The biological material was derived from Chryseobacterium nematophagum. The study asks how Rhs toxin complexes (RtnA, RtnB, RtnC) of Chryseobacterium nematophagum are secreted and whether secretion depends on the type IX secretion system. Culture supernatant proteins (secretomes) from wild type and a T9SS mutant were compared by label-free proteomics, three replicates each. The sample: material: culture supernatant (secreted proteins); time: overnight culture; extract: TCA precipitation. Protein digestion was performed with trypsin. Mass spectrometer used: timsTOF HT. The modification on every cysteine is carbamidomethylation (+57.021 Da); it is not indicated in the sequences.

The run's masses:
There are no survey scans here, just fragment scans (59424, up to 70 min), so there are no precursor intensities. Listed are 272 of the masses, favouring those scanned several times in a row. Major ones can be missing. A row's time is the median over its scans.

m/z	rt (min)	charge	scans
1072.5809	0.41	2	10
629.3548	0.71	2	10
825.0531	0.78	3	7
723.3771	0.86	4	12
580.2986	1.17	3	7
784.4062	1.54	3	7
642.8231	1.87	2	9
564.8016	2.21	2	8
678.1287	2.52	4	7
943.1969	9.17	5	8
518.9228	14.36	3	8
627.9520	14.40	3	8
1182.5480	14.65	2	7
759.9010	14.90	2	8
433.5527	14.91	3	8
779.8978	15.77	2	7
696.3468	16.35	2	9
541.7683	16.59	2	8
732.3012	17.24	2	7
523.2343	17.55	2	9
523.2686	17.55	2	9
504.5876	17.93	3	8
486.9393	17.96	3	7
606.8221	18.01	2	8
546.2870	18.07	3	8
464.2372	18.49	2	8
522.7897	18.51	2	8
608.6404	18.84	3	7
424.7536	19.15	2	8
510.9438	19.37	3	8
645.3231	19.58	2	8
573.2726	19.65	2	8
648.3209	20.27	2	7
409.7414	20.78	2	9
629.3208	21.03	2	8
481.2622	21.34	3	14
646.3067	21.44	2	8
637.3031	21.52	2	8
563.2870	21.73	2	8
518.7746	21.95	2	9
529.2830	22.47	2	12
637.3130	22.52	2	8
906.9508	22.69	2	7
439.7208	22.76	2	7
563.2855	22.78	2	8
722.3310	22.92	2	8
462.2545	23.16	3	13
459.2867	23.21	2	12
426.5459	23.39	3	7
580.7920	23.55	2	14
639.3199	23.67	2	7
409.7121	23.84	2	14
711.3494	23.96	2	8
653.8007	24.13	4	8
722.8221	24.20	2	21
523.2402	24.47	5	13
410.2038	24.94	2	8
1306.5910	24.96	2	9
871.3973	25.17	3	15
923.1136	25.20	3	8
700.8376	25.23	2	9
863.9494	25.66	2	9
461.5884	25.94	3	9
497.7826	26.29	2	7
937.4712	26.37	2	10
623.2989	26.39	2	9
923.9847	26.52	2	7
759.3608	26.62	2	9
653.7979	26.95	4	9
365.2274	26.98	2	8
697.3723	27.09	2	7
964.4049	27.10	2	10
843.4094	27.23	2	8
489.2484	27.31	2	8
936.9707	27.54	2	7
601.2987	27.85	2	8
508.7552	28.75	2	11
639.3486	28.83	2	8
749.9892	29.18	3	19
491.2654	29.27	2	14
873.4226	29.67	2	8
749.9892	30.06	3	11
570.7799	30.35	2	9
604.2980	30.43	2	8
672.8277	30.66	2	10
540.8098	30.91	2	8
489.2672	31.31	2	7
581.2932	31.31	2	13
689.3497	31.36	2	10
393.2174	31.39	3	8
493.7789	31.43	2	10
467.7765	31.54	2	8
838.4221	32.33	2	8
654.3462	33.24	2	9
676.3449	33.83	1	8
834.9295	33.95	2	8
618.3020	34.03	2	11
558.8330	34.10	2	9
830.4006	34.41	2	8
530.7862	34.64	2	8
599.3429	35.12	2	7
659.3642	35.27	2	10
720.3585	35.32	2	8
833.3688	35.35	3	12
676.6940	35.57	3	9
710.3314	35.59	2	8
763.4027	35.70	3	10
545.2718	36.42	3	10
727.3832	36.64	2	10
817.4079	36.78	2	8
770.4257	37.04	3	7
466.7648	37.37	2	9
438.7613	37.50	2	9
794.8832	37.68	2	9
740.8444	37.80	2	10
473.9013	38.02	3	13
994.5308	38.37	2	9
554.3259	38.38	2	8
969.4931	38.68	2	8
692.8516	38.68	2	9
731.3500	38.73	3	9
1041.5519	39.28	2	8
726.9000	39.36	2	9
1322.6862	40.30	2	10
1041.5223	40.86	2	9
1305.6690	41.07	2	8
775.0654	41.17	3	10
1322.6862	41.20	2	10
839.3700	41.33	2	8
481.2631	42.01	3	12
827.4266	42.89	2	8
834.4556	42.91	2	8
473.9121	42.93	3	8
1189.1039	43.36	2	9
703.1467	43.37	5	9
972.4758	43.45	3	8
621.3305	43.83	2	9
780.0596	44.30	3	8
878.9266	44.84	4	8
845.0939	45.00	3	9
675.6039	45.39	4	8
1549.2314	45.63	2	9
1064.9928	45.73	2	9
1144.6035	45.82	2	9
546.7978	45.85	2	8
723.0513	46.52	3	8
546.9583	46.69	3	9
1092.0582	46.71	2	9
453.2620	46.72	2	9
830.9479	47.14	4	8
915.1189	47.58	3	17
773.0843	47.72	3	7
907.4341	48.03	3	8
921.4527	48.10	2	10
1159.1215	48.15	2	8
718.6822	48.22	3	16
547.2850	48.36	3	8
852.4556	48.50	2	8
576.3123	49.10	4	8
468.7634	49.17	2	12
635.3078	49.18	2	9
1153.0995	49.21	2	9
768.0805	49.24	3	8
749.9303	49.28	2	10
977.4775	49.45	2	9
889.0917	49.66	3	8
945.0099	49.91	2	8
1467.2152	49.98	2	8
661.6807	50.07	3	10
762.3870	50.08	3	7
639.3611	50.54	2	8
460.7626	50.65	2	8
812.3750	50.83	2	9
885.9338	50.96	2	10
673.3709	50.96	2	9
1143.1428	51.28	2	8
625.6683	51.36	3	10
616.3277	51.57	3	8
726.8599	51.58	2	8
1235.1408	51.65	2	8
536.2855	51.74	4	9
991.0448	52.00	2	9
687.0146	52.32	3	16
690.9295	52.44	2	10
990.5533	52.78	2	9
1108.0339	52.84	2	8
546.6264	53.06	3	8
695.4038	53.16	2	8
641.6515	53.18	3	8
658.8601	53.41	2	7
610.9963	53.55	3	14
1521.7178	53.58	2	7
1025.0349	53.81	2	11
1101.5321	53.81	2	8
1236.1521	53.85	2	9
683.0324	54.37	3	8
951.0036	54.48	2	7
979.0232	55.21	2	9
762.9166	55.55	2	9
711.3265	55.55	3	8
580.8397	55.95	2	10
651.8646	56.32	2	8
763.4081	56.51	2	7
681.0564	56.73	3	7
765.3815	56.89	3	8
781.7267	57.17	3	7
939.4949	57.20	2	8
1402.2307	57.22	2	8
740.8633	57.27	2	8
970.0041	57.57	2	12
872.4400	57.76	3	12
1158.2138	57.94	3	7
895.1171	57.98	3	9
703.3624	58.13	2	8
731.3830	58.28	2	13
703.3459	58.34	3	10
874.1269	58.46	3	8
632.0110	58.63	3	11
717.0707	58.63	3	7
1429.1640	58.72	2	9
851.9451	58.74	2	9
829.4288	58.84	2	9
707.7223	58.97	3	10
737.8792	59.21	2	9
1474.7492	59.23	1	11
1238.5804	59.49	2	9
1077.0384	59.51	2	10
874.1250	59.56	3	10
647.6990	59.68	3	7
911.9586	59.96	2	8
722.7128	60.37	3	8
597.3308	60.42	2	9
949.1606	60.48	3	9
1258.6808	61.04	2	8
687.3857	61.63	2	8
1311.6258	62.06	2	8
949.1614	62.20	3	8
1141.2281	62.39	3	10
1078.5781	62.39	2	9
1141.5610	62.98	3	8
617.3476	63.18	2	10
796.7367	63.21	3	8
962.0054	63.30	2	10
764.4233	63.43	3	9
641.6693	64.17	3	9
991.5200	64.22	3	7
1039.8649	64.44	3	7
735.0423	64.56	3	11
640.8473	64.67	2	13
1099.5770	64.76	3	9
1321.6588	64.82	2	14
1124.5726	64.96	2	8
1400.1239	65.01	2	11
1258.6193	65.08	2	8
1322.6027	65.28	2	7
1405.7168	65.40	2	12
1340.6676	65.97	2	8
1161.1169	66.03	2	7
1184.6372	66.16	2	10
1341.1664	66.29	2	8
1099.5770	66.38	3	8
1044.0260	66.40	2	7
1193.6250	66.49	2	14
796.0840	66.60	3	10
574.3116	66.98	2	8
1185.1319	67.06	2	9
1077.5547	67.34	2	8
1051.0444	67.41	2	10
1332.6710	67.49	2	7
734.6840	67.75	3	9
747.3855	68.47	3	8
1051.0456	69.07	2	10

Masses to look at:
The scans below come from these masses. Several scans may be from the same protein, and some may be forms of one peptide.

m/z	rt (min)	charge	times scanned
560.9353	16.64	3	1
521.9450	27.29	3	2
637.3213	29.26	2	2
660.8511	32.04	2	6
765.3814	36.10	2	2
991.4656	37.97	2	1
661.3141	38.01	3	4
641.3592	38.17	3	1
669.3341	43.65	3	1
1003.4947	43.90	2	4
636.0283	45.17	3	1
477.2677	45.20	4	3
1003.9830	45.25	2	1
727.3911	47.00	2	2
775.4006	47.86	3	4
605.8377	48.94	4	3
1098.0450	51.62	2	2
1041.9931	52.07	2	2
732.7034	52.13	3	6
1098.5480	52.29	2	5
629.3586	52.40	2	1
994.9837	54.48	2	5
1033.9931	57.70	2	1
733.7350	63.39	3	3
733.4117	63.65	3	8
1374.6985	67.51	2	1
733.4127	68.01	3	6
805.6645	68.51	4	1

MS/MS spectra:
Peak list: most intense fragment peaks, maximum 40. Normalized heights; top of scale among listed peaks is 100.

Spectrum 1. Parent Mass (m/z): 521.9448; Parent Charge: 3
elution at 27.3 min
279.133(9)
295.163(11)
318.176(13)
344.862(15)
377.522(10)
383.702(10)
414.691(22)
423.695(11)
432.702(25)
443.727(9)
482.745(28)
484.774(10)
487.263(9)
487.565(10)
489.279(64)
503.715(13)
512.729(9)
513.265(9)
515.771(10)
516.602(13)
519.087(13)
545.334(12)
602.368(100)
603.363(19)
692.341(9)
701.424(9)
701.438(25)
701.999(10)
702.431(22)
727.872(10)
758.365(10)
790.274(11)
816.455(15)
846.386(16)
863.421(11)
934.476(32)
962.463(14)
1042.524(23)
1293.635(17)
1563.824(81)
Annotated peaks:
423.695,b7-NH3++
487.263,b4+
489.279,y4+
602.368,y5+
701.424,y6+
816.455,y7+
846.386,b7-NH3+
934.476,a8+
962.463,b8+
1563.824,precursor+
Matches:
* SRDKFNDVILNSR (confidence 90%)

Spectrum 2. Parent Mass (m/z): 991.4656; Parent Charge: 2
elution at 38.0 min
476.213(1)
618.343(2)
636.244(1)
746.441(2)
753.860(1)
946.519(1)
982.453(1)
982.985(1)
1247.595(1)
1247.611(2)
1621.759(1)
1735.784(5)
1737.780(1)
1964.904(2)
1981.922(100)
Annotated peaks:
476.213,b4+
618.343,y6+
636.244,b5+
746.441,y7+
753.860,y14++
946.519,y9+
982.453,precursor-H2O++
1247.611,y12+
1735.784,y16+
1981.922,precursor+
Matches:
* FVNDCVGEDAEKAASELK (confidence 90%)

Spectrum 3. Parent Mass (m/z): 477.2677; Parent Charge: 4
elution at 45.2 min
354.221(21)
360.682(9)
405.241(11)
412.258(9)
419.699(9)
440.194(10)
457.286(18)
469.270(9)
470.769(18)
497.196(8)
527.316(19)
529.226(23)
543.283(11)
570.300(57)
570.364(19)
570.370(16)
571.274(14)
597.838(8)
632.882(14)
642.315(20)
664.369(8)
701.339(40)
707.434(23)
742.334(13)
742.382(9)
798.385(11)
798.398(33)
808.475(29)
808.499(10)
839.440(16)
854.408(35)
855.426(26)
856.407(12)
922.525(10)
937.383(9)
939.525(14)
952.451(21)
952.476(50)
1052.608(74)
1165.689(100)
Annotated peaks:
354.221,y6++
457.286,y4+
543.283,a6+
570.370,y5+
571.274,b6+
632.882,y11++
642.315,b7+
707.434,y6+
808.475,y7+
939.525,y8+
1052.608,y9+
1165.689,y10+
Matches:
* ILDDGGAVILMTHLGRPK (confidence 99%)

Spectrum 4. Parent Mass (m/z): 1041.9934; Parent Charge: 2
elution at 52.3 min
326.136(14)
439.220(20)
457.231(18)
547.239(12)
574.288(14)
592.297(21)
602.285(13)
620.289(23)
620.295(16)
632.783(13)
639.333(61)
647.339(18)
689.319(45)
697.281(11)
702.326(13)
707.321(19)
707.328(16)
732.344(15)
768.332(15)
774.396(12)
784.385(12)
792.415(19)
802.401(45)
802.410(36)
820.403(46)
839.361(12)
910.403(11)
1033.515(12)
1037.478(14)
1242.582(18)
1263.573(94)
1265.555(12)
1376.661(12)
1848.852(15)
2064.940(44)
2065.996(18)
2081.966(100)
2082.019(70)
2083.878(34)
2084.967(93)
Annotated peaks:
326.136,b3-H2O+
439.220,b4-H2O+
457.231,b4+
592.297,a5+
602.285,b5-H2O+
620.295,b5+
647.339,y7+
689.319,b6-H2O+
707.328,b6+
732.344,y14++
802.401,b7-H2O+
1037.478,y10+
1263.573,y12+
1376.661,y13+
Matches:
* EVDIYSIPEGWM[+15.9949]GLDAGSK (confidence 90%)

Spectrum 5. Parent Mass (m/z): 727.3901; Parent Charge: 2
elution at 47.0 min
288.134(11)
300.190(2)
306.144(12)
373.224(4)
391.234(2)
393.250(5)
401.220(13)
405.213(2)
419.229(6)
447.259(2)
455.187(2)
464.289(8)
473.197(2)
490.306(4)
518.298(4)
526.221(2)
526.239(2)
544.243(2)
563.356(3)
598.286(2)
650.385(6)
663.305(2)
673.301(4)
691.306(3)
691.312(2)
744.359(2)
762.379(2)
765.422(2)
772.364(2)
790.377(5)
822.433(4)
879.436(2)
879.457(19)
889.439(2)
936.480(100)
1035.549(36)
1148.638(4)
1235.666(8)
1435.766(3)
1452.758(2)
Annotated peaks:
288.134,b3-H2O+
300.190,internal SLV
306.144,b3+
391.234,a4+
393.250,y3+
401.220,b4-H2O+
405.213,internal SVAF
419.229,b4+
447.259,y4-NH3+
464.289,y4+
490.306,a5+
518.298,b5+
563.356,y5+
650.385,y6+
765.422,y7+
822.433,y8+
879.457,y9+
936.480,y10+
1035.549,y11+
1148.638,y12+
1235.666,y13+
Matches:
* AFSLVGGGDSVAFVK (confidence 99%)

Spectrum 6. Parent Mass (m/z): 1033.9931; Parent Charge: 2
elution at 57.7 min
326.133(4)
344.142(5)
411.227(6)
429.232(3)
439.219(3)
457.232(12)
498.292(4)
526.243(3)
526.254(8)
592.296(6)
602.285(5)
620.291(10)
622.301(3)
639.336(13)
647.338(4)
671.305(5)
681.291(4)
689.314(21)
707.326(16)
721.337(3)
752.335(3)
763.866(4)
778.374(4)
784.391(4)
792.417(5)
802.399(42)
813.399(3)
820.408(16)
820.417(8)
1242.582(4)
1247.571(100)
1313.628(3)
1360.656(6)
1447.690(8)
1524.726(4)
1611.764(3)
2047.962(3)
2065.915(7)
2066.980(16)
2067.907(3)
Relative to scan 4, this peptide measures about 16.00 Da lighter. The peaks in common include that scan's b4+, b5+, b6+ and y7+. Shifted by that mass: that scan's y12+ to 1247.571, y13+ to 1360.656.
Annotated peaks:
326.133,b3-H2O+
344.142,b3+
429.232,a4+
439.219,b4-H2O+
457.232,b4+
592.296,a5+
602.285,b5-H2O+
620.291,b5+
647.338,y7+
689.314,b6-H2O+
707.326,b6+
778.374,y8+
792.417,a7+
802.399,b7-H2O+
820.408,b7+
1247.571,y12+
1360.656,y13+
1447.690,y14+
2066.980,precursor+
Matches:
* EVDIYSIPEGWMGLDAGSK (confidence 90%)

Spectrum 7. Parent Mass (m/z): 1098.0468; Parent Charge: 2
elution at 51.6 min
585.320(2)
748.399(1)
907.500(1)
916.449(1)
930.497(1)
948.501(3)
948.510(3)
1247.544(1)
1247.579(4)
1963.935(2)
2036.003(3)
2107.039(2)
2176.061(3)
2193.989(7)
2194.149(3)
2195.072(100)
Compared with scan 6, the neutral mass is about 128.11 Da heavier. Recurring here: that scan's y12+. Shifted by that mass: scan 6's b5+ to 748.399 (b6+ here), b7+ to 948.501 (b8+ here).
Annotated peaks:
585.320,b5+
748.399,b6+
930.497,b8-H2O+
948.501,b8+
1247.579,y12+
2195.072,precursor+
Matches:
* KEVDIYSIPEGWMGLDAGSK (confidence 60%)

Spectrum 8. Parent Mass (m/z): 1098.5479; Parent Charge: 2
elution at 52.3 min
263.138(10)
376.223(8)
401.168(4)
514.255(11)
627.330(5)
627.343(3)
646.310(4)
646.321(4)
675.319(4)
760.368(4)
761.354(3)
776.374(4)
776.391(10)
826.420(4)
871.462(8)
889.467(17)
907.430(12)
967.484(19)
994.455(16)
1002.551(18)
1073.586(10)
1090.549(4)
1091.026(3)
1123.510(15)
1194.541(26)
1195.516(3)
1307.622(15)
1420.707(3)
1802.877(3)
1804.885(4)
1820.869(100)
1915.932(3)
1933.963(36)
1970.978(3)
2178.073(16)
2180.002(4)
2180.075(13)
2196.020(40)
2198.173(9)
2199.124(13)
Annotated peaks:
263.138,b2+
376.223,b3+
401.168,internal PSDT
514.255,y4-H2O+
646.321,y5+
760.368,y6+
776.391,b7+
871.462,b8-H2O+
889.467,b8+
907.430,y7+
967.484,y17++
994.455,y8+
1002.551,b9+
1073.586,b10+
1123.510,y9+
1194.541,y10+
1307.622,y11+
1420.707,y12+
1802.877,y16-H2O+
1820.869,y16+
1915.932,y17-H2O+
1933.963,y17+
Matches:
* VYLPSDTIIAESFNNEVER (confidence 99%)

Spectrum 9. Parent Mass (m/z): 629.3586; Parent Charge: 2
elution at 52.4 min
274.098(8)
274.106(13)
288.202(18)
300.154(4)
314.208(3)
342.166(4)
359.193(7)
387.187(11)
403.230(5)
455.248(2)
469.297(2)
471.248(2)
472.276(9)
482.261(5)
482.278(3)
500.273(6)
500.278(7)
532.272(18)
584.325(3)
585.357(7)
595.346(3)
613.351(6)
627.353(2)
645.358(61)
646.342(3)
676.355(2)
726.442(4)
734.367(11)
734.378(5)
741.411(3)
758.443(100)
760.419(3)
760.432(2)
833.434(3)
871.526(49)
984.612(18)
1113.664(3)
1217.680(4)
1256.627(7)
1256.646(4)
Annotated peaks:
274.106,b3+
288.202,y2+
300.154,internal GEI
359.193,a4+
387.187,b4+
403.230,y3+
471.248,internal LLEN[+0.9840]
472.276,a5+
482.261,b5-H2O+
500.273,b5+
532.272,y4+
585.357,a6+
595.346,b6-H2O+
613.351,b6+
627.353,y5-H2O+
645.358,y5+
726.442,b7+
741.411,y6-NH3+
758.443,y6+
871.526,y7+
984.612,y8+
1113.664,y9+
Matches:
* SGEILLLEN[+0.9840]LR (confidence 99%)

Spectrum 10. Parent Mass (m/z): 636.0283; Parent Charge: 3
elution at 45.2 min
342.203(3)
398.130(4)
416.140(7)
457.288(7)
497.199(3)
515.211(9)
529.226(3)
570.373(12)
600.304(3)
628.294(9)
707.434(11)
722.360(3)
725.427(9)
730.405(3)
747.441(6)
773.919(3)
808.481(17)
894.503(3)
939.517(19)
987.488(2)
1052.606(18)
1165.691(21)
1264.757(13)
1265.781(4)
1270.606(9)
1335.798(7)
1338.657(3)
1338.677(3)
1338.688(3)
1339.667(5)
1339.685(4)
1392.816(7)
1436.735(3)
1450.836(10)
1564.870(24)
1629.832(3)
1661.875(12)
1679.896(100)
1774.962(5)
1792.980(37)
Same neutral mass as scan 3, at another charge and at about the same time. Shared peaks include scan 3's y4+, y5+, y6+, y7+, y8+, y9+ and y10+.
Annotated peaks:
342.203,b3+
457.288,y4+
570.373,y5+
707.434,y6+
725.427,y14++
808.481,y7+
939.517,y8+
1052.606,y9+
1165.691,y10+
1264.757,y11+
1335.798,y12+
1392.816,y13+
1564.870,y15+
1661.875,y16-H2O+
1679.896,y16+
1774.962,y17-H2O+
1792.980,y17+
Matches:
* ILDDGGAVILMTHLGRPK (confidence 99%)

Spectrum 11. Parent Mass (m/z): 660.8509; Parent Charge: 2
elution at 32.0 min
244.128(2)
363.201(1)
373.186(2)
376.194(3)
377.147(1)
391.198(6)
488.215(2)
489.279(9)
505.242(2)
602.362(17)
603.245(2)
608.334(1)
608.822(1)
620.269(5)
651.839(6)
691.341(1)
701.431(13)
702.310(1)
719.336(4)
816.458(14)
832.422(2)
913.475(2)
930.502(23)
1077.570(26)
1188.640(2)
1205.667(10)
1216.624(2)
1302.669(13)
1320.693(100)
Against scan 1, the neutral mass is about 243.13 Da lighter. Recurring here: that scan's y4+, y5+, y6+ and y7+. Shifted by that mass: scan 1's b8+ to 719.336 (b6+ here).
Annotated peaks:
244.128,b2+
363.201,a3+
373.186,b3-H2O+
376.194,y3+
377.147,internal FND
391.198,b3+
488.215,b4-NH3+
489.279,y4+
505.242,b4+
602.362,y5+
603.245,b5-NH3+
620.269,b5+
651.839,precursor-H2O++
691.341,a6+
701.431,y6+
702.310,b6-NH3+
719.336,b6+
816.458,y7+
832.422,b7+
913.475,y8-NH3+
930.502,y8+
1077.570,y9+
1188.640,y10-NH3+
1205.667,y10+
1320.693,precursor+
Matches:
* DKFNDVILNSR (confidence 99%)

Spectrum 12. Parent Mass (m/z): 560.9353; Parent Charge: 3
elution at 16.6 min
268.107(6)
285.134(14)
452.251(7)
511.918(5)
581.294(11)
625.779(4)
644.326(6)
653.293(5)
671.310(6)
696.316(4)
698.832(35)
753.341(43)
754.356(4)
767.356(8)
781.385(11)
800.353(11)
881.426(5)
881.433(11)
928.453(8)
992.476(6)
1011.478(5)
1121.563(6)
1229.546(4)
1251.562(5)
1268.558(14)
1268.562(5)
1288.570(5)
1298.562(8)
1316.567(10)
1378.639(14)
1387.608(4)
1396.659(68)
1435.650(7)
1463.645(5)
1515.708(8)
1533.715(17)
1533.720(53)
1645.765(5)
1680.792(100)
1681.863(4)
Annotated peaks:
285.134,b2+
452.251,y4+
581.294,y5+
625.779,y11-H2O++
671.310,b5+
696.316,y6+
698.832,y12++
753.341,y7+
767.356,y13++
800.353,b6+
881.433,y8+
928.453,b7+
992.476,y9-H2O+
1229.546,b10+
1268.562,y11+
1298.562,b11-H2O+
1316.567,b11+
1378.639,y12-H2O+
1396.659,y12+
1435.650,a12+
1463.645,b12+
1515.708,y13-H2O+
1533.720,y13+
1680.792,precursor+
Matches:
* FHKEEEKGDESFAK (confidence 99%)

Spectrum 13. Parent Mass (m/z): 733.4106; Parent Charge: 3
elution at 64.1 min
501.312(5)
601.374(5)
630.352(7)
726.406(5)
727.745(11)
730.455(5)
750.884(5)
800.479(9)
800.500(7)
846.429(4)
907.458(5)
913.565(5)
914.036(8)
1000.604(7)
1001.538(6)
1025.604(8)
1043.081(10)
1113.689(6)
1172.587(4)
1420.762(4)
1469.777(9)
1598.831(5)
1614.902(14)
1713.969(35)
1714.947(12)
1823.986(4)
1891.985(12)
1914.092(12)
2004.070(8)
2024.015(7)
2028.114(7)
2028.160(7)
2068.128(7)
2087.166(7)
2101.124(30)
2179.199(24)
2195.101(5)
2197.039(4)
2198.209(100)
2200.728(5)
Annotated peaks:
727.745,precursor-NH3+++
800.479,y7+
913.565,y8+
914.036,y16++
1000.604,y9+
1043.081,y19++
1113.689,y10+
1469.777,b14+
1614.902,y14+
1713.969,y15+
1914.092,y17+
2028.114,y18+
2068.128,y19-NH3+
Matches:
* IGNSLVEEDKLSLAIEILNK (confidence 99%)

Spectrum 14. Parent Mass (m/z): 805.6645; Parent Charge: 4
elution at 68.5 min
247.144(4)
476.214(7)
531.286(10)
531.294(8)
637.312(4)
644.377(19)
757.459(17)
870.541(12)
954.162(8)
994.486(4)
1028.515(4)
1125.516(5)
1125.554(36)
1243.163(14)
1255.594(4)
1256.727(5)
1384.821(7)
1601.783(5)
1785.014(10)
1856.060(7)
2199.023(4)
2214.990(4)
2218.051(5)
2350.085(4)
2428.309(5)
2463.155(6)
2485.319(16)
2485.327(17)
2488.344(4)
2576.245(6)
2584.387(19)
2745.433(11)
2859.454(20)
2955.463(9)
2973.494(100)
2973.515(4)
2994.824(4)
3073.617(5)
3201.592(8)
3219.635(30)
Relative to scan 2, this peptide measures about 1237.71 Da heavier. The peaks in common include that scan's b4+. Moved by the same mass: scan 2's y6+ to 1856.060 (y17+ here), y12+ to 2485.319 (y23+ here), y16+ to 2973.494 (y27+ here).
Annotated peaks:
247.144,b2+
476.214,b4+
531.286,y4+
644.377,y5+
757.459,y6+
870.541,y7+
1243.163,y23++
1256.727,y11+
1384.821,y12+
1785.014,y16+
1856.060,y17+
2350.085,b22+
2428.309,y22+
2463.155,b23+
2485.319,y23+
2576.245,b24+
2584.387,y24+
2859.454,y26+
2955.463,y27-H2O+
2973.494,y27+
3219.635,precursor+
Matches:
* FVNDCVGEDAEKAASELKSGEILLLENLR (confidence 99%)

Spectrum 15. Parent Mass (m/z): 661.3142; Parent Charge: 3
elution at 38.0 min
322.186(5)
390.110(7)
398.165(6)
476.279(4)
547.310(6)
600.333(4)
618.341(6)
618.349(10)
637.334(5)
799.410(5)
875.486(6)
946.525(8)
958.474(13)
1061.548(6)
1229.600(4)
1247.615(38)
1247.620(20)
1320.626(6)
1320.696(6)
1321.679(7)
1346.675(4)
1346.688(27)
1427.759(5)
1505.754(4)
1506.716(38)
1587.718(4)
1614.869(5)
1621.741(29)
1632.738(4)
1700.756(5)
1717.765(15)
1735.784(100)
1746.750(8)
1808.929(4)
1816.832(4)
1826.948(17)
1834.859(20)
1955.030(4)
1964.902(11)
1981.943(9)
Same neutral mass as scan 2, in a different charge state and at about the same time. Recurring here: scan 2's y6+, y9+, y12+ and y16+.
Annotated peaks:
390.110,internal NDC
547.310,y5+
600.333,y6-H2O+
618.349,y6+
875.486,y8+
946.525,y9+
1061.548,y10+
1229.600,y12-H2O+
1247.615,y12+
1346.675,y13+
1506.716,y14+
1621.741,y15+
1717.765,y16-H2O+
1735.784,y16+
1816.832,y17-H2O+
1834.859,y17+
Matches:
* FVNDCVGEDAEKAASELK (confidence 99%)

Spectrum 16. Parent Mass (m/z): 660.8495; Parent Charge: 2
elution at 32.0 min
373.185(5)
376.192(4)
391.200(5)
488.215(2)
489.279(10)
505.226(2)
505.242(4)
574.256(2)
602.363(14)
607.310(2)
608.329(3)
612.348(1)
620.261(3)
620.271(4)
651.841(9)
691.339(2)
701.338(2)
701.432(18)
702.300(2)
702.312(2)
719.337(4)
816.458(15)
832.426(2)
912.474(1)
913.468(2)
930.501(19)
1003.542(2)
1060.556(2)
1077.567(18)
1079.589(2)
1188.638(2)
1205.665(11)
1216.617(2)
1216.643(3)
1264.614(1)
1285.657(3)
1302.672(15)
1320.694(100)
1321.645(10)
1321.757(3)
The same precursor as scan 11 and at about the same time. Shared peaks include scan 11's y3+, y4+, y5+, y6+, y7+, y8+, y9+ and y10+.
Annotated peaks:
373.185,b3-H2O+
376.192,y3+
391.200,b3+
488.215,b4-NH3+
489.279,y4+
505.242,b4+
602.363,y5+
620.271,b5+
651.841,precursor-H2O++
691.339,a6+
701.432,y6+
702.312,b6-NH3+
719.337,b6+
816.458,y7+
832.426,b7+
913.468,y8-NH3+
930.501,y8+
1077.567,y9+
1188.638,y10-NH3+
1205.665,y10+
1320.694,precursor+
Matches:
* DKFNDVILNSR (confidence 99%)

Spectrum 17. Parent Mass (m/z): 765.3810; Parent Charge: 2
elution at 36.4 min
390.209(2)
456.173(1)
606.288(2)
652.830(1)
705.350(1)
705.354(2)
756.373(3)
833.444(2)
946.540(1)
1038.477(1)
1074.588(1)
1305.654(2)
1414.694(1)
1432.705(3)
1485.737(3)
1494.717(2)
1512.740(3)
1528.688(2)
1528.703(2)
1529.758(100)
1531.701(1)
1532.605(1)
Annotated peaks:
390.209,y3+
456.173,b4+
606.288,y5+
652.830,y11++
705.354,y6+
756.373,precursor-H2O++
833.444,y7+
946.540,y8+
1074.588,y9+
1414.694,y12-H2O+
1432.705,y12+
1529.758,precursor+
Matches:
* PQDDQLKVTDNTR (confidence 90%)

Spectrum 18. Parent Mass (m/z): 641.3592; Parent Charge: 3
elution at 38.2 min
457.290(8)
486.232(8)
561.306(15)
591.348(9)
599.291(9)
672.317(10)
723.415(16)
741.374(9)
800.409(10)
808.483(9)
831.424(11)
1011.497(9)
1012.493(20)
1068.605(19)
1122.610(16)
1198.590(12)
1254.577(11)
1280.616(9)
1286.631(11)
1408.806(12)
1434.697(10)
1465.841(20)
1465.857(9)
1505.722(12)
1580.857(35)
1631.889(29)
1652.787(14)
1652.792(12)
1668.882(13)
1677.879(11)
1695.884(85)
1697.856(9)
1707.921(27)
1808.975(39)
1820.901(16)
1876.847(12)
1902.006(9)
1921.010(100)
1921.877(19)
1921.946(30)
Compared with scan 10, the neutral mass is about 15.99 Da heavier. Shared peaks include scan 10's y4+ and y7+. Shifted by that mass: scan 10's y9+ to 1068.605, y13+ to 1408.806, y15+ to 1580.857, y16+ to 1695.884, y17+ to 1808.975.
Annotated peaks:
457.290,y4+
591.348,y10++
741.374,b8+
808.483,y7+
831.424,b16-NH3++
1068.605,y9+
1408.806,y13+
1465.841,y14+
1580.857,y15+
1631.889,y16-CH4SO+
1677.879,y16-H2O+
1695.884,y16+
1808.975,y17+
Matches:
* ILDDGGAVILM[+15.9949]THLGRPK (confidence 99%)

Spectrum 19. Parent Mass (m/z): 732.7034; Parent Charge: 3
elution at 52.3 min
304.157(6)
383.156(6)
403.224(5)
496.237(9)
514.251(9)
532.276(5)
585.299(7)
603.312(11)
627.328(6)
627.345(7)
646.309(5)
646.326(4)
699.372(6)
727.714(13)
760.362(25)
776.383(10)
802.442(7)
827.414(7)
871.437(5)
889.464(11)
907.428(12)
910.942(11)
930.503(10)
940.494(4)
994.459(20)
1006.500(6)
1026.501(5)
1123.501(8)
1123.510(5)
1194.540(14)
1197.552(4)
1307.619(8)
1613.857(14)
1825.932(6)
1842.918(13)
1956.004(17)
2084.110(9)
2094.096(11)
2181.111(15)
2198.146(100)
Same neutral mass as scan 8, at another charge and at about the same time. Recurring here: scan 8's b8+, y5+, y6+, y7+, y8+, y9+, y10+ and y11+.
Annotated peaks:
304.157,y2+
403.224,y3+
514.251,internal PSDTI
532.276,y4+
646.309,y5+
760.362,y6+
776.383,b7+
889.464,b8+
907.428,y7+
910.942,y16++
994.459,y8+
1123.501,y9+
1194.540,y10+
1307.619,y11+
Matches:
* VYLPSDTIIAESFNNEVER (confidence 99%)

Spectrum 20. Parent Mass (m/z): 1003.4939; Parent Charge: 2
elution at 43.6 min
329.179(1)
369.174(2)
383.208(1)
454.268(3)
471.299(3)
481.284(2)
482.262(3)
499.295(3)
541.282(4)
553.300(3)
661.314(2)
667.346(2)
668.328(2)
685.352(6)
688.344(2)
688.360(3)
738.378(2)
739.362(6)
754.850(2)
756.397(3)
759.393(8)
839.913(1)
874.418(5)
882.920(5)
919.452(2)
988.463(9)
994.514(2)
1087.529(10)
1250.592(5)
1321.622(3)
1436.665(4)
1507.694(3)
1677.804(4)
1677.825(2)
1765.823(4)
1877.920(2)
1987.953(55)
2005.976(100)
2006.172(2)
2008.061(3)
Annotated peaks:
329.179,b3+
369.174,b4-NH3+
481.284,b5-H2O+
482.262,b5-NH3+
499.295,b5+
541.282,y5+
553.300,b6-NH3+
661.314,y12++
667.346,b7-H2O+
668.328,b7-NH3+
685.352,b7+
688.360,y6+
738.378,b8-H2O+
739.362,b8-NH3+
756.397,b8+
759.393,y7+
874.418,y8+
882.920,y17++
919.452,b9+
988.463,y9+
1087.529,y10+
1250.592,y11+
1321.622,y12+
1436.665,y13+
1507.694,y14+
1677.804,y16+
1877.920,y18+
2005.976,precursor+
Matches:
* QLSGLADAYVNDAFGTAHR (confidence 99%)

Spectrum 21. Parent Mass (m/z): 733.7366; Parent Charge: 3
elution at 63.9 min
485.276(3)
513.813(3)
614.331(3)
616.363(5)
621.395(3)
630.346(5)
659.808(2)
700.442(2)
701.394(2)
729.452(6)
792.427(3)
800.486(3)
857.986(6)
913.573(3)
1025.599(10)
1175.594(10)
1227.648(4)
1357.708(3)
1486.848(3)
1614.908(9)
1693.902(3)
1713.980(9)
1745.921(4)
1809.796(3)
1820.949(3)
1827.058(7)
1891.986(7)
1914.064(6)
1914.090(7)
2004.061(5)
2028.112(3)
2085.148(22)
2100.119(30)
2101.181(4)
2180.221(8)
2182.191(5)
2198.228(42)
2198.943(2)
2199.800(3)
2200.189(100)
Annotated peaks:
485.276,b5+
616.363,y5+
621.395,y11++
729.452,y6+
800.486,y7+
913.573,y8+
1614.908,y14+
1693.902,b16-H2O+
1713.980,y15+
1827.058,y16+
1914.090,y17+
2028.112,y18+
2085.148,y19+
2198.228,precursor+
Matches:
* IGNSLVEEDKLSLAIEILNK as its M+1 isotope (confidence 50%)
* IGN[+0.9840]SLVEEDKLSLAIEILNK (confidence 25%)
Either deamidation, or the instrument picked a heavier isotope.

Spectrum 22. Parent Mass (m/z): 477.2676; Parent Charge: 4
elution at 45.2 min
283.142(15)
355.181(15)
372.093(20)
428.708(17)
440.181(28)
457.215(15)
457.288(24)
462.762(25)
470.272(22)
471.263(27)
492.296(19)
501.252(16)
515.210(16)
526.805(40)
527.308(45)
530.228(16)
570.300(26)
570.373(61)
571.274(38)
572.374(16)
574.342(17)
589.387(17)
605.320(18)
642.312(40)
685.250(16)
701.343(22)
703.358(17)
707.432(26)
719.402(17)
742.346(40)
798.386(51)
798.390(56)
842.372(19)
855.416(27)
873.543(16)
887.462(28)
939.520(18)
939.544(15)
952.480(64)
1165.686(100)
Same precursor as scan 3 and at about the same time. Shared peaks include scan 3's b6+, b7+, y4+, y5+, y6+, y8+ and y10+.
Annotated peaks:
457.288,y4+
526.805,y9++
527.308,y9++ iso1
570.373,y5+
571.274,b6+
574.342,y10-H2O++
642.312,b7+
707.432,y6+
939.520,y8+
1165.686,y10+
Matches:
* ILDDGGAVILMTHLGRPK (confidence 90%)

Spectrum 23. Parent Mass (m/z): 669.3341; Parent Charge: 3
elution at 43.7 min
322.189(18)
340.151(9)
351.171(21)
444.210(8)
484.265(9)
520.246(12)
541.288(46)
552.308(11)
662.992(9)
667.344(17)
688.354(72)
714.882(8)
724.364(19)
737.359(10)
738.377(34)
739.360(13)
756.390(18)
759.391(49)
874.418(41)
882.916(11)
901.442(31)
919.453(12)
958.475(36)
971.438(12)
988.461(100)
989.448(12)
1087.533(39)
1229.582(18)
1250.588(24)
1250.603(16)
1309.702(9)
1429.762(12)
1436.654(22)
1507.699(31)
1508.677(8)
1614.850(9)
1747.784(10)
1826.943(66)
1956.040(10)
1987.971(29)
The same neutral mass as scan 20, in a different charge state and at about the same time. Shared peaks include that scan's y7+, y8+, y9+, y10+, y11+, y13+, y14+ and y17++.
Annotated peaks:
484.265,y4+
541.288,y5+
552.308,b6-H2O+
667.344,b7-H2O+
688.354,y6+
738.377,b8-H2O+
739.360,b8-NH3+
756.390,b8+
759.391,y7+
874.418,y8+
882.916,y17++
901.442,b9-H2O+
919.453,b9+
971.438,y9-NH3+
988.461,y9+
1087.533,y10+
1229.582,b12-H2O+
1250.588,y11+
1436.654,y13+
1507.699,y14+
1747.784,y17-NH3+
Matches:
* QLSGLADAYVNDAFGTAHR (confidence 99%)

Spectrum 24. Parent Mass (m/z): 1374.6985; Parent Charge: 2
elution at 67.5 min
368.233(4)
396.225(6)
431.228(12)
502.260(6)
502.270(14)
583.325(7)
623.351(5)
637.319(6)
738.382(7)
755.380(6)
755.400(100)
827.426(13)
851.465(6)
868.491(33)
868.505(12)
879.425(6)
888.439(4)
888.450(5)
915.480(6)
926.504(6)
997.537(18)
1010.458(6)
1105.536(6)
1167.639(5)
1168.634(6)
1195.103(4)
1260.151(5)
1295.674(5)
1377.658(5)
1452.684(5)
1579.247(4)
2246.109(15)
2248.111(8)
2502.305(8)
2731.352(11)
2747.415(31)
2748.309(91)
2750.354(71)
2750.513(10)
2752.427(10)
Annotated peaks:
396.225,internal PGVAA
431.228,y4+
502.260,y5+
637.319,b6+
738.382,y8-NH3+
755.400,y8+
851.465,y9-NH3+
868.491,y9+
879.425,b10+
997.537,y10+
1010.458,b11+
1105.536,b12-H2O+
1167.639,y12+
1168.634,y12+ iso1
1452.684,b15+
2502.305,b26+
Matches:
* VSYVSTGGGAMLESLEGLELPGVAAINN (confidence 90%)

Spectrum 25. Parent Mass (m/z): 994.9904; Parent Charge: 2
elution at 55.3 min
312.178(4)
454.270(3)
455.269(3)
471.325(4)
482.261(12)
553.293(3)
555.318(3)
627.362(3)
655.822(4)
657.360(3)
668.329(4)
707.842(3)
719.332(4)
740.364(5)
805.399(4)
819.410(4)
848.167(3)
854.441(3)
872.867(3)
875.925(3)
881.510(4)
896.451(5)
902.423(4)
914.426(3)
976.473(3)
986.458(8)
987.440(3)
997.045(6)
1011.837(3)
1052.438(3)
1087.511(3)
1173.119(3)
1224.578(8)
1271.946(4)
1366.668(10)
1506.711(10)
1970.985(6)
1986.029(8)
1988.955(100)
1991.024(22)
Annotated peaks:
312.178,y2+
482.261,b5+
553.293,b6+
668.329,b7+
902.423,b9+
986.458,precursor-NH3++
1087.511,y10+
1988.955,precursor+
Matches:
* [-17.0265]-QLSGLADAYVNDAFGTAHR (confidence 90%)

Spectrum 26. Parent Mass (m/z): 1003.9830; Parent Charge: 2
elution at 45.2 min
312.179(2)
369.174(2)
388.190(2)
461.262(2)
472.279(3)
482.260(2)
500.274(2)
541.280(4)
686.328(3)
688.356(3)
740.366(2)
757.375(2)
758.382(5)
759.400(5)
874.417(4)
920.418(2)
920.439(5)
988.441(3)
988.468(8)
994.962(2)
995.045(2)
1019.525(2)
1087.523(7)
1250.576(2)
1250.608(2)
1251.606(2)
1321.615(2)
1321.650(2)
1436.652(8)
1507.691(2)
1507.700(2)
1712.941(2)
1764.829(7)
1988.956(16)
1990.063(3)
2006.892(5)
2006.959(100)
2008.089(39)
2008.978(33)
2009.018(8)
Compared with scan 23, this peptide measures about 0.97 Da heavier. Shared peaks include scan 23's y6+, y7+, y8+, y9+, y10+, y11+, y13+ and y14+. Shifted by that mass: scan 23's b8+ to 757.375, b9+ to 920.439.
Annotated peaks:
312.179,y2+
369.174,b4-H2O+
472.279,a5+
482.260,b5-H2O+
500.274,b5+
541.280,y5+
686.328,b7+
688.356,y6+
757.375,b8+
759.400,y7+
874.417,y8+
920.439,b9+
988.468,y9+
994.962,precursor-H2O++
1087.523,y10+
1250.576,y11+
1321.615,y12+
1436.652,y13+
1507.691,y14+
1764.829,y17+
2006.959,precursor+
Matches:
* Q[+0.9840]LSGLADAYVNDAFGTAHR (confidence 98%)

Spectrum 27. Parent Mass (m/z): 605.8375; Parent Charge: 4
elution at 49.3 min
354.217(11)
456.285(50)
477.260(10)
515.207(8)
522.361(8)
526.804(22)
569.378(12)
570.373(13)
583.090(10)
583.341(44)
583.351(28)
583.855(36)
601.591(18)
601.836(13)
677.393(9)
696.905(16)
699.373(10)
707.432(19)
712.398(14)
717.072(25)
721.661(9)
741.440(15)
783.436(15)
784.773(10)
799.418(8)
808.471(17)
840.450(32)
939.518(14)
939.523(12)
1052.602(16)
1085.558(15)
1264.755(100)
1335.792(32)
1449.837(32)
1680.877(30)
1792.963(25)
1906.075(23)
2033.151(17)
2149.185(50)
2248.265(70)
Compared with scan 10, the neutral mass is about 514.26 Da heavier. Shared peaks include scan 10's y5+, y6+, y7+, y8+, y9+, y11+, y12+ and y17+.
Annotated peaks:
354.217,y6++
456.285,internal VDKI
477.260,b9-H2O++
526.804,y9++
570.373,y5+
583.351,y10++
583.855,y10++ iso1
601.591,precursor-NH3++++
696.905,y13++
707.432,y6+
717.072,y20+++
741.440,b7+
808.471,y7+
840.450,y16++
939.518,y8+
1052.602,y9+
1085.558,b11+
1264.755,y11+
1335.792,y12+
1449.837,y14+
1792.963,y17+
1906.075,y18+
2149.185,y20+
2248.265,y21+
Matches:
* ATVDKILDDGGAVILMTHLGRPK (confidence 99%)

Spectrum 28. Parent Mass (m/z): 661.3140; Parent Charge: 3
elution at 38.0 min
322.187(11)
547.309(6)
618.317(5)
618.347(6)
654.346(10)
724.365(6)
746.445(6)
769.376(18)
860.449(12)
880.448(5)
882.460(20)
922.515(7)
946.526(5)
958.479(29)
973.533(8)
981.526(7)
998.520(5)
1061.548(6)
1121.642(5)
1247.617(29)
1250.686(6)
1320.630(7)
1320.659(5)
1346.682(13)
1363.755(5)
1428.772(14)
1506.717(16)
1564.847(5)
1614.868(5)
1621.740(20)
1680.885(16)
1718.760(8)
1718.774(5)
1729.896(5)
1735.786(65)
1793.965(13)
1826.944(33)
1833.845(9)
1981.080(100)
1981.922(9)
The same precursor as scan 15 and at about the same time. The peaks in common include that scan's y6+, y9+, y10+, y12+, y13+, y14+, y15+ and y16+.
Annotated peaks:
547.309,y5+
618.347,y6+
746.445,y7+
946.526,y9+
1061.548,y10+
1247.617,y12+
1346.682,y13+
1506.717,y14+
1621.740,y15+
1718.760,y16-NH3+
1735.786,y16+
1981.922,precursor+
Matches:
* FVNDCVGEDAEKAASELK (confidence 99%)
Probably mixed in: HGDSLKEIKIEISELNR/3 at m/z 661.03, with y7+ 860.449, y8+ 973.533, b10+ 1121.642, b12+ 1363.755

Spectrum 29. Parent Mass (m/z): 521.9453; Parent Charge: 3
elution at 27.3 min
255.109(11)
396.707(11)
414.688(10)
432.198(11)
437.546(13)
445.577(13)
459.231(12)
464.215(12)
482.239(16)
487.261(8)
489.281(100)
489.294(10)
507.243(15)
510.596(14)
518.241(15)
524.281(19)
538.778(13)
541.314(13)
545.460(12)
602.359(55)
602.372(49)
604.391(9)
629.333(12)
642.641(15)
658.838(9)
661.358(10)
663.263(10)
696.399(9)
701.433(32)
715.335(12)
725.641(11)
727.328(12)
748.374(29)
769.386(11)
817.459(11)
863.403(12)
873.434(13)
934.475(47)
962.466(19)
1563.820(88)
Same precursor as scan 1 and at about the same time. The peaks in common include scan 1's b4+, b8+, y4+, y5+ and y6+.
Annotated peaks:
432.198,b7++
487.261,b4+
489.281,y4+
602.359,y5+
701.433,y6+
748.374,b6+
863.403,b7+
934.475,a8+
962.466,b8+
1563.820,precursor+
Matches:
* SRDKFNDVILNSR (confidence 90%)

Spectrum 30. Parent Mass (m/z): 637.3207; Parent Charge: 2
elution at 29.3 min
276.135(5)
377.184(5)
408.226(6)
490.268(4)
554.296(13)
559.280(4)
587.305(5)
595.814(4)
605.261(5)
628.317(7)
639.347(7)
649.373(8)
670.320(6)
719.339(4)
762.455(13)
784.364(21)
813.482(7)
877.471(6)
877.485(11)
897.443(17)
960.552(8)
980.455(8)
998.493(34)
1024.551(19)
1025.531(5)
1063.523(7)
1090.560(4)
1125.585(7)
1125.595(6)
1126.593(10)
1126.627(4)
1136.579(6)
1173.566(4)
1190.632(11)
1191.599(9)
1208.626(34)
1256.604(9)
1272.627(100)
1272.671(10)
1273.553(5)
Annotated peaks:
276.135,b2+
377.184,b3+
408.226,y3+
490.268,b4+
628.317,precursor-H2O++
670.320,y5+
719.339,b6+
784.364,y6+
897.443,y7+
980.455,b8+
998.493,y8+
1063.523,b9-CH4SO+
1126.593,y9+
Matches:
* M[+15.9949]KTINDFNFK (confidence 99%)
Probably mixed in: M[+15.9949]TFDINM[+15.9949]IKK/2 at m/z 636.82, with y5+ 649.373, y6+ 762.455, y7+ 877.485, y8+ 1024.551, y9+ 1125.595

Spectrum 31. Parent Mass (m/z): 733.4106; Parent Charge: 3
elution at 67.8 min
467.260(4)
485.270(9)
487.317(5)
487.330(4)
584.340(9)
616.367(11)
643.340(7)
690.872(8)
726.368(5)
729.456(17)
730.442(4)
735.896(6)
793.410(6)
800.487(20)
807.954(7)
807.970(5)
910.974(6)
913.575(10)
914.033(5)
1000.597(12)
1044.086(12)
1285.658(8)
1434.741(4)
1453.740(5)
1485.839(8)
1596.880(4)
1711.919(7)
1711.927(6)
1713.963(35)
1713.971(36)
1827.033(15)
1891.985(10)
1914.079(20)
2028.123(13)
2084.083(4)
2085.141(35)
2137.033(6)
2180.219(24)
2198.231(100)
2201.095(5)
Same precursor as scan 13, but 4 min later. Shared peaks include scan 13's y7+, y8+, y9+, y15+, y16++, y17+ and y18+.
Annotated peaks:
467.260,b5-H2O+
485.270,b5+
487.330,y4+
584.340,b6+
616.367,y5+
643.340,b12++
690.872,b13-H2O++
729.456,y6+
800.487,y7+
807.954,y14++
913.575,y8+
914.033,y16++
1000.597,y9+
1285.658,b12+
1485.839,y13+
1596.880,y14-H2O+
1711.919,b16+
1713.963,y15+
1827.033,y16+
1914.079,y17+
2028.123,y18+
2085.141,y19+
2198.231,precursor+
Matches:
* IGNSLVEEDKLSLAIEILNK (confidence 99%)

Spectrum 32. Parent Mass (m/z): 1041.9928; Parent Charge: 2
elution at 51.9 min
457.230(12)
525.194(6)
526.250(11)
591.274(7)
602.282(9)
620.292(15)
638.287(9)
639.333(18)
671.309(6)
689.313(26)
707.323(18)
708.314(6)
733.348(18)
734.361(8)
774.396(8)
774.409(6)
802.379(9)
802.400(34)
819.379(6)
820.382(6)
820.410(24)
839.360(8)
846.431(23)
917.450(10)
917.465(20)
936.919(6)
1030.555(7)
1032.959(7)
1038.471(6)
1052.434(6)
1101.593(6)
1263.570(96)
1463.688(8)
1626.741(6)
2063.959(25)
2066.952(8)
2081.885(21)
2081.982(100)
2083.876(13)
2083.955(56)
The same precursor as scan 4 and at about the same time. Shared peaks include that scan's b4+, b5+, b6+ and y12+.
Annotated peaks:
457.230,b4+
602.282,b5-H2O+
620.292,b5+
689.313,b6-H2O+
707.323,b6+
802.400,b7-H2O+
820.410,b7+
917.465,b8+
1263.570,y12+
1463.688,y14+
1626.741,y15+
Matches:
* EVDIYSIPEGWM[+15.9949]GLDAGSK (confidence 90%)
Probably mixed in: FFDDLDNNAIAITNIDDR/2 at m/z 1041.49, with b5+ 638.287, y6+ 733.348, y7+ 846.431, y9+ 1030.555, b9+ 1052.434, y10+ 1101.593

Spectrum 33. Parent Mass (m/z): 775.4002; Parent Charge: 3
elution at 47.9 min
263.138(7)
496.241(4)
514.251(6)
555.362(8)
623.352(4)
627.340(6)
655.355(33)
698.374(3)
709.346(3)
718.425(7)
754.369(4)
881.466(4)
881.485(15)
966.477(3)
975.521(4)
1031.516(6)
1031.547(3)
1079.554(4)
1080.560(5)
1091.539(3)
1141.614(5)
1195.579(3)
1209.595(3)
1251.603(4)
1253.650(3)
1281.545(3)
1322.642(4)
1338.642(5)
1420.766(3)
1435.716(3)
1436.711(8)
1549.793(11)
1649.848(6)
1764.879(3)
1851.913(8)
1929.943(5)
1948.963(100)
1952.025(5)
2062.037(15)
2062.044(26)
Against scan 19, the neutral mass is about 128.09 Da heavier. Moved by the same mass: that scan's y9+ to 1251.603 (y10+ here), y10+ to 1322.642 (y11+ here), y11+ to 1435.716 (y12+ here).
Annotated peaks:
263.138,b2+
514.251,internal PSDTI
709.346,y12-H2O++
966.477,y17-NH3++
1031.516,y18++
1251.603,y10+
1322.642,y11+
1435.716,y12+
1436.711,b13+
1649.848,y14+
1764.879,y15+
1851.913,y16+
1948.963,y17+
2062.044,y18+
Matches:
* VYLPSDTIIAESFNNEVERK (confidence 90%)

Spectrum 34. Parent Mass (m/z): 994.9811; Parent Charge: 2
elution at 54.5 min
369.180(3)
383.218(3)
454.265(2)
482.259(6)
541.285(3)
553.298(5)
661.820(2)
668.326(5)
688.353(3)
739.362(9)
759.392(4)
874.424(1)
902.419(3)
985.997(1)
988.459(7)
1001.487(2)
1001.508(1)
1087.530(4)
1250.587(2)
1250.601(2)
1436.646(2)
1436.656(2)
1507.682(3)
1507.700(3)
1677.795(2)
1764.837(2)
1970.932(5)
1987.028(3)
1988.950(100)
The same precursor as scan 25. Shared peaks include that scan's b5+, b6+, b7+, b9+ and y10+.
Annotated peaks:
369.180,b4+
383.218,y3+
454.265,a5+
482.259,b5+
541.285,y5+
553.298,b6+
668.326,b7+
688.353,y6+
739.362,b8+
759.392,y7+
874.424,y8+
902.419,b9+
988.459,y9+
1001.487,b10+
1087.530,y10+
1250.587,y11+
1436.656,y13+
1507.700,y14+
1677.795,b17+
1764.837,y17+
1988.950,precursor+
Matches:
* [-17.0265]-QLSGLADAYVNDAFGTAHR (confidence 99%)

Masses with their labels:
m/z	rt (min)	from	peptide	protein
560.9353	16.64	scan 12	FHKEEEKGDESFAK	pgk
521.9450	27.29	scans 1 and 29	SRDKFNDVILNSR	pgk
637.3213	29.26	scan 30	M[+15.9949]KTINDFNFK	pgk
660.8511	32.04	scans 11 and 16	DKFNDVILNSR	pgk
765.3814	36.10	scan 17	PQDDQLKVTDNTR	pgk
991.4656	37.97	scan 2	FVNDCVGEDAEKAASELK	pgk
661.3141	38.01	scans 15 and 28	FVNDCVGEDAEKAASELK	pgk
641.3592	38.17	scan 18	ILDDGGAVILM[+15.9949]THLGRPK	pgk
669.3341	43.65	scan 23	QLSGLADAYVNDAFGTAHR	pgk
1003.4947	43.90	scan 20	QLSGLADAYVNDAFGTAHR	pgk
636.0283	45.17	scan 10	ILDDGGAVILMTHLGRPK	pgk
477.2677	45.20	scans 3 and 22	ILDDGGAVILMTHLGRPK	pgk
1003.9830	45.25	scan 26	Q[+0.9840]LSGLADAYVNDAFGTAHR	pgk
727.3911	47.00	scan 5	AFSLVGGGDSVAFVK	pgk
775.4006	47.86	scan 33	VYLPSDTIIAESFNNEVERK	pgk
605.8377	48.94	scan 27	ATVDKILDDGGAVILMTHLGRPK	pgk
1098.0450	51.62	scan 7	KEVDIYSIPEGWMGLDAGSK (uncertain)	pgk, if the peptide is right
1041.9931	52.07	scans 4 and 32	EVDIYSIPEGWM[+15.9949]GLDAGSK	pgk
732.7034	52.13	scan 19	VYLPSDTIIAESFNNEVER	pgk
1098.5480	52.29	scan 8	VYLPSDTIIAESFNNEVER	pgk
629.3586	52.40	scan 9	SGEILLLEN[+0.9840]LR	pgk
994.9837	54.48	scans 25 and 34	[-17.0265]-QLSGLADAYVNDAFGTAHR	pgk
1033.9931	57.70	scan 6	EVDIYSIPEGWMGLDAGSK	pgk
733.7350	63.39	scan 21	IGNSLVEEDKLSLAIEILNK as its M+1 isotope (only a guess)	pgk, if the peptide is right
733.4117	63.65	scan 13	IGNSLVEEDKLSLAIEILNK	pgk
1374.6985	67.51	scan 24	VSYVSTGGGAMLESLEGLELPGVAAINN	pgk
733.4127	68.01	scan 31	IGNSLVEEDKLSLAIEILNK	pgk
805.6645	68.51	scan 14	FVNDCVGEDAEKAASELKSGEILLLENLR	pgk

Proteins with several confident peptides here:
- Scans 1, 2, 3, 4, 5, 6, 8, 9, 10, 11, 12, 13, 14, 15, 16, 17, 18, 19, 20, 22, 23, 24, 25, 26, 27, 28, 29, 30, 31, 32, 33 and 34: 17 peptides of Phosphoglycerate kinase (pgk, A0A3M7LE31). These scans cover residues 1-10, 23-35, 41-63, 89-150, 234-253, 261-312, 347-361 and 369-396 of its 396 residues. Scans 7 and 21 may belong here too.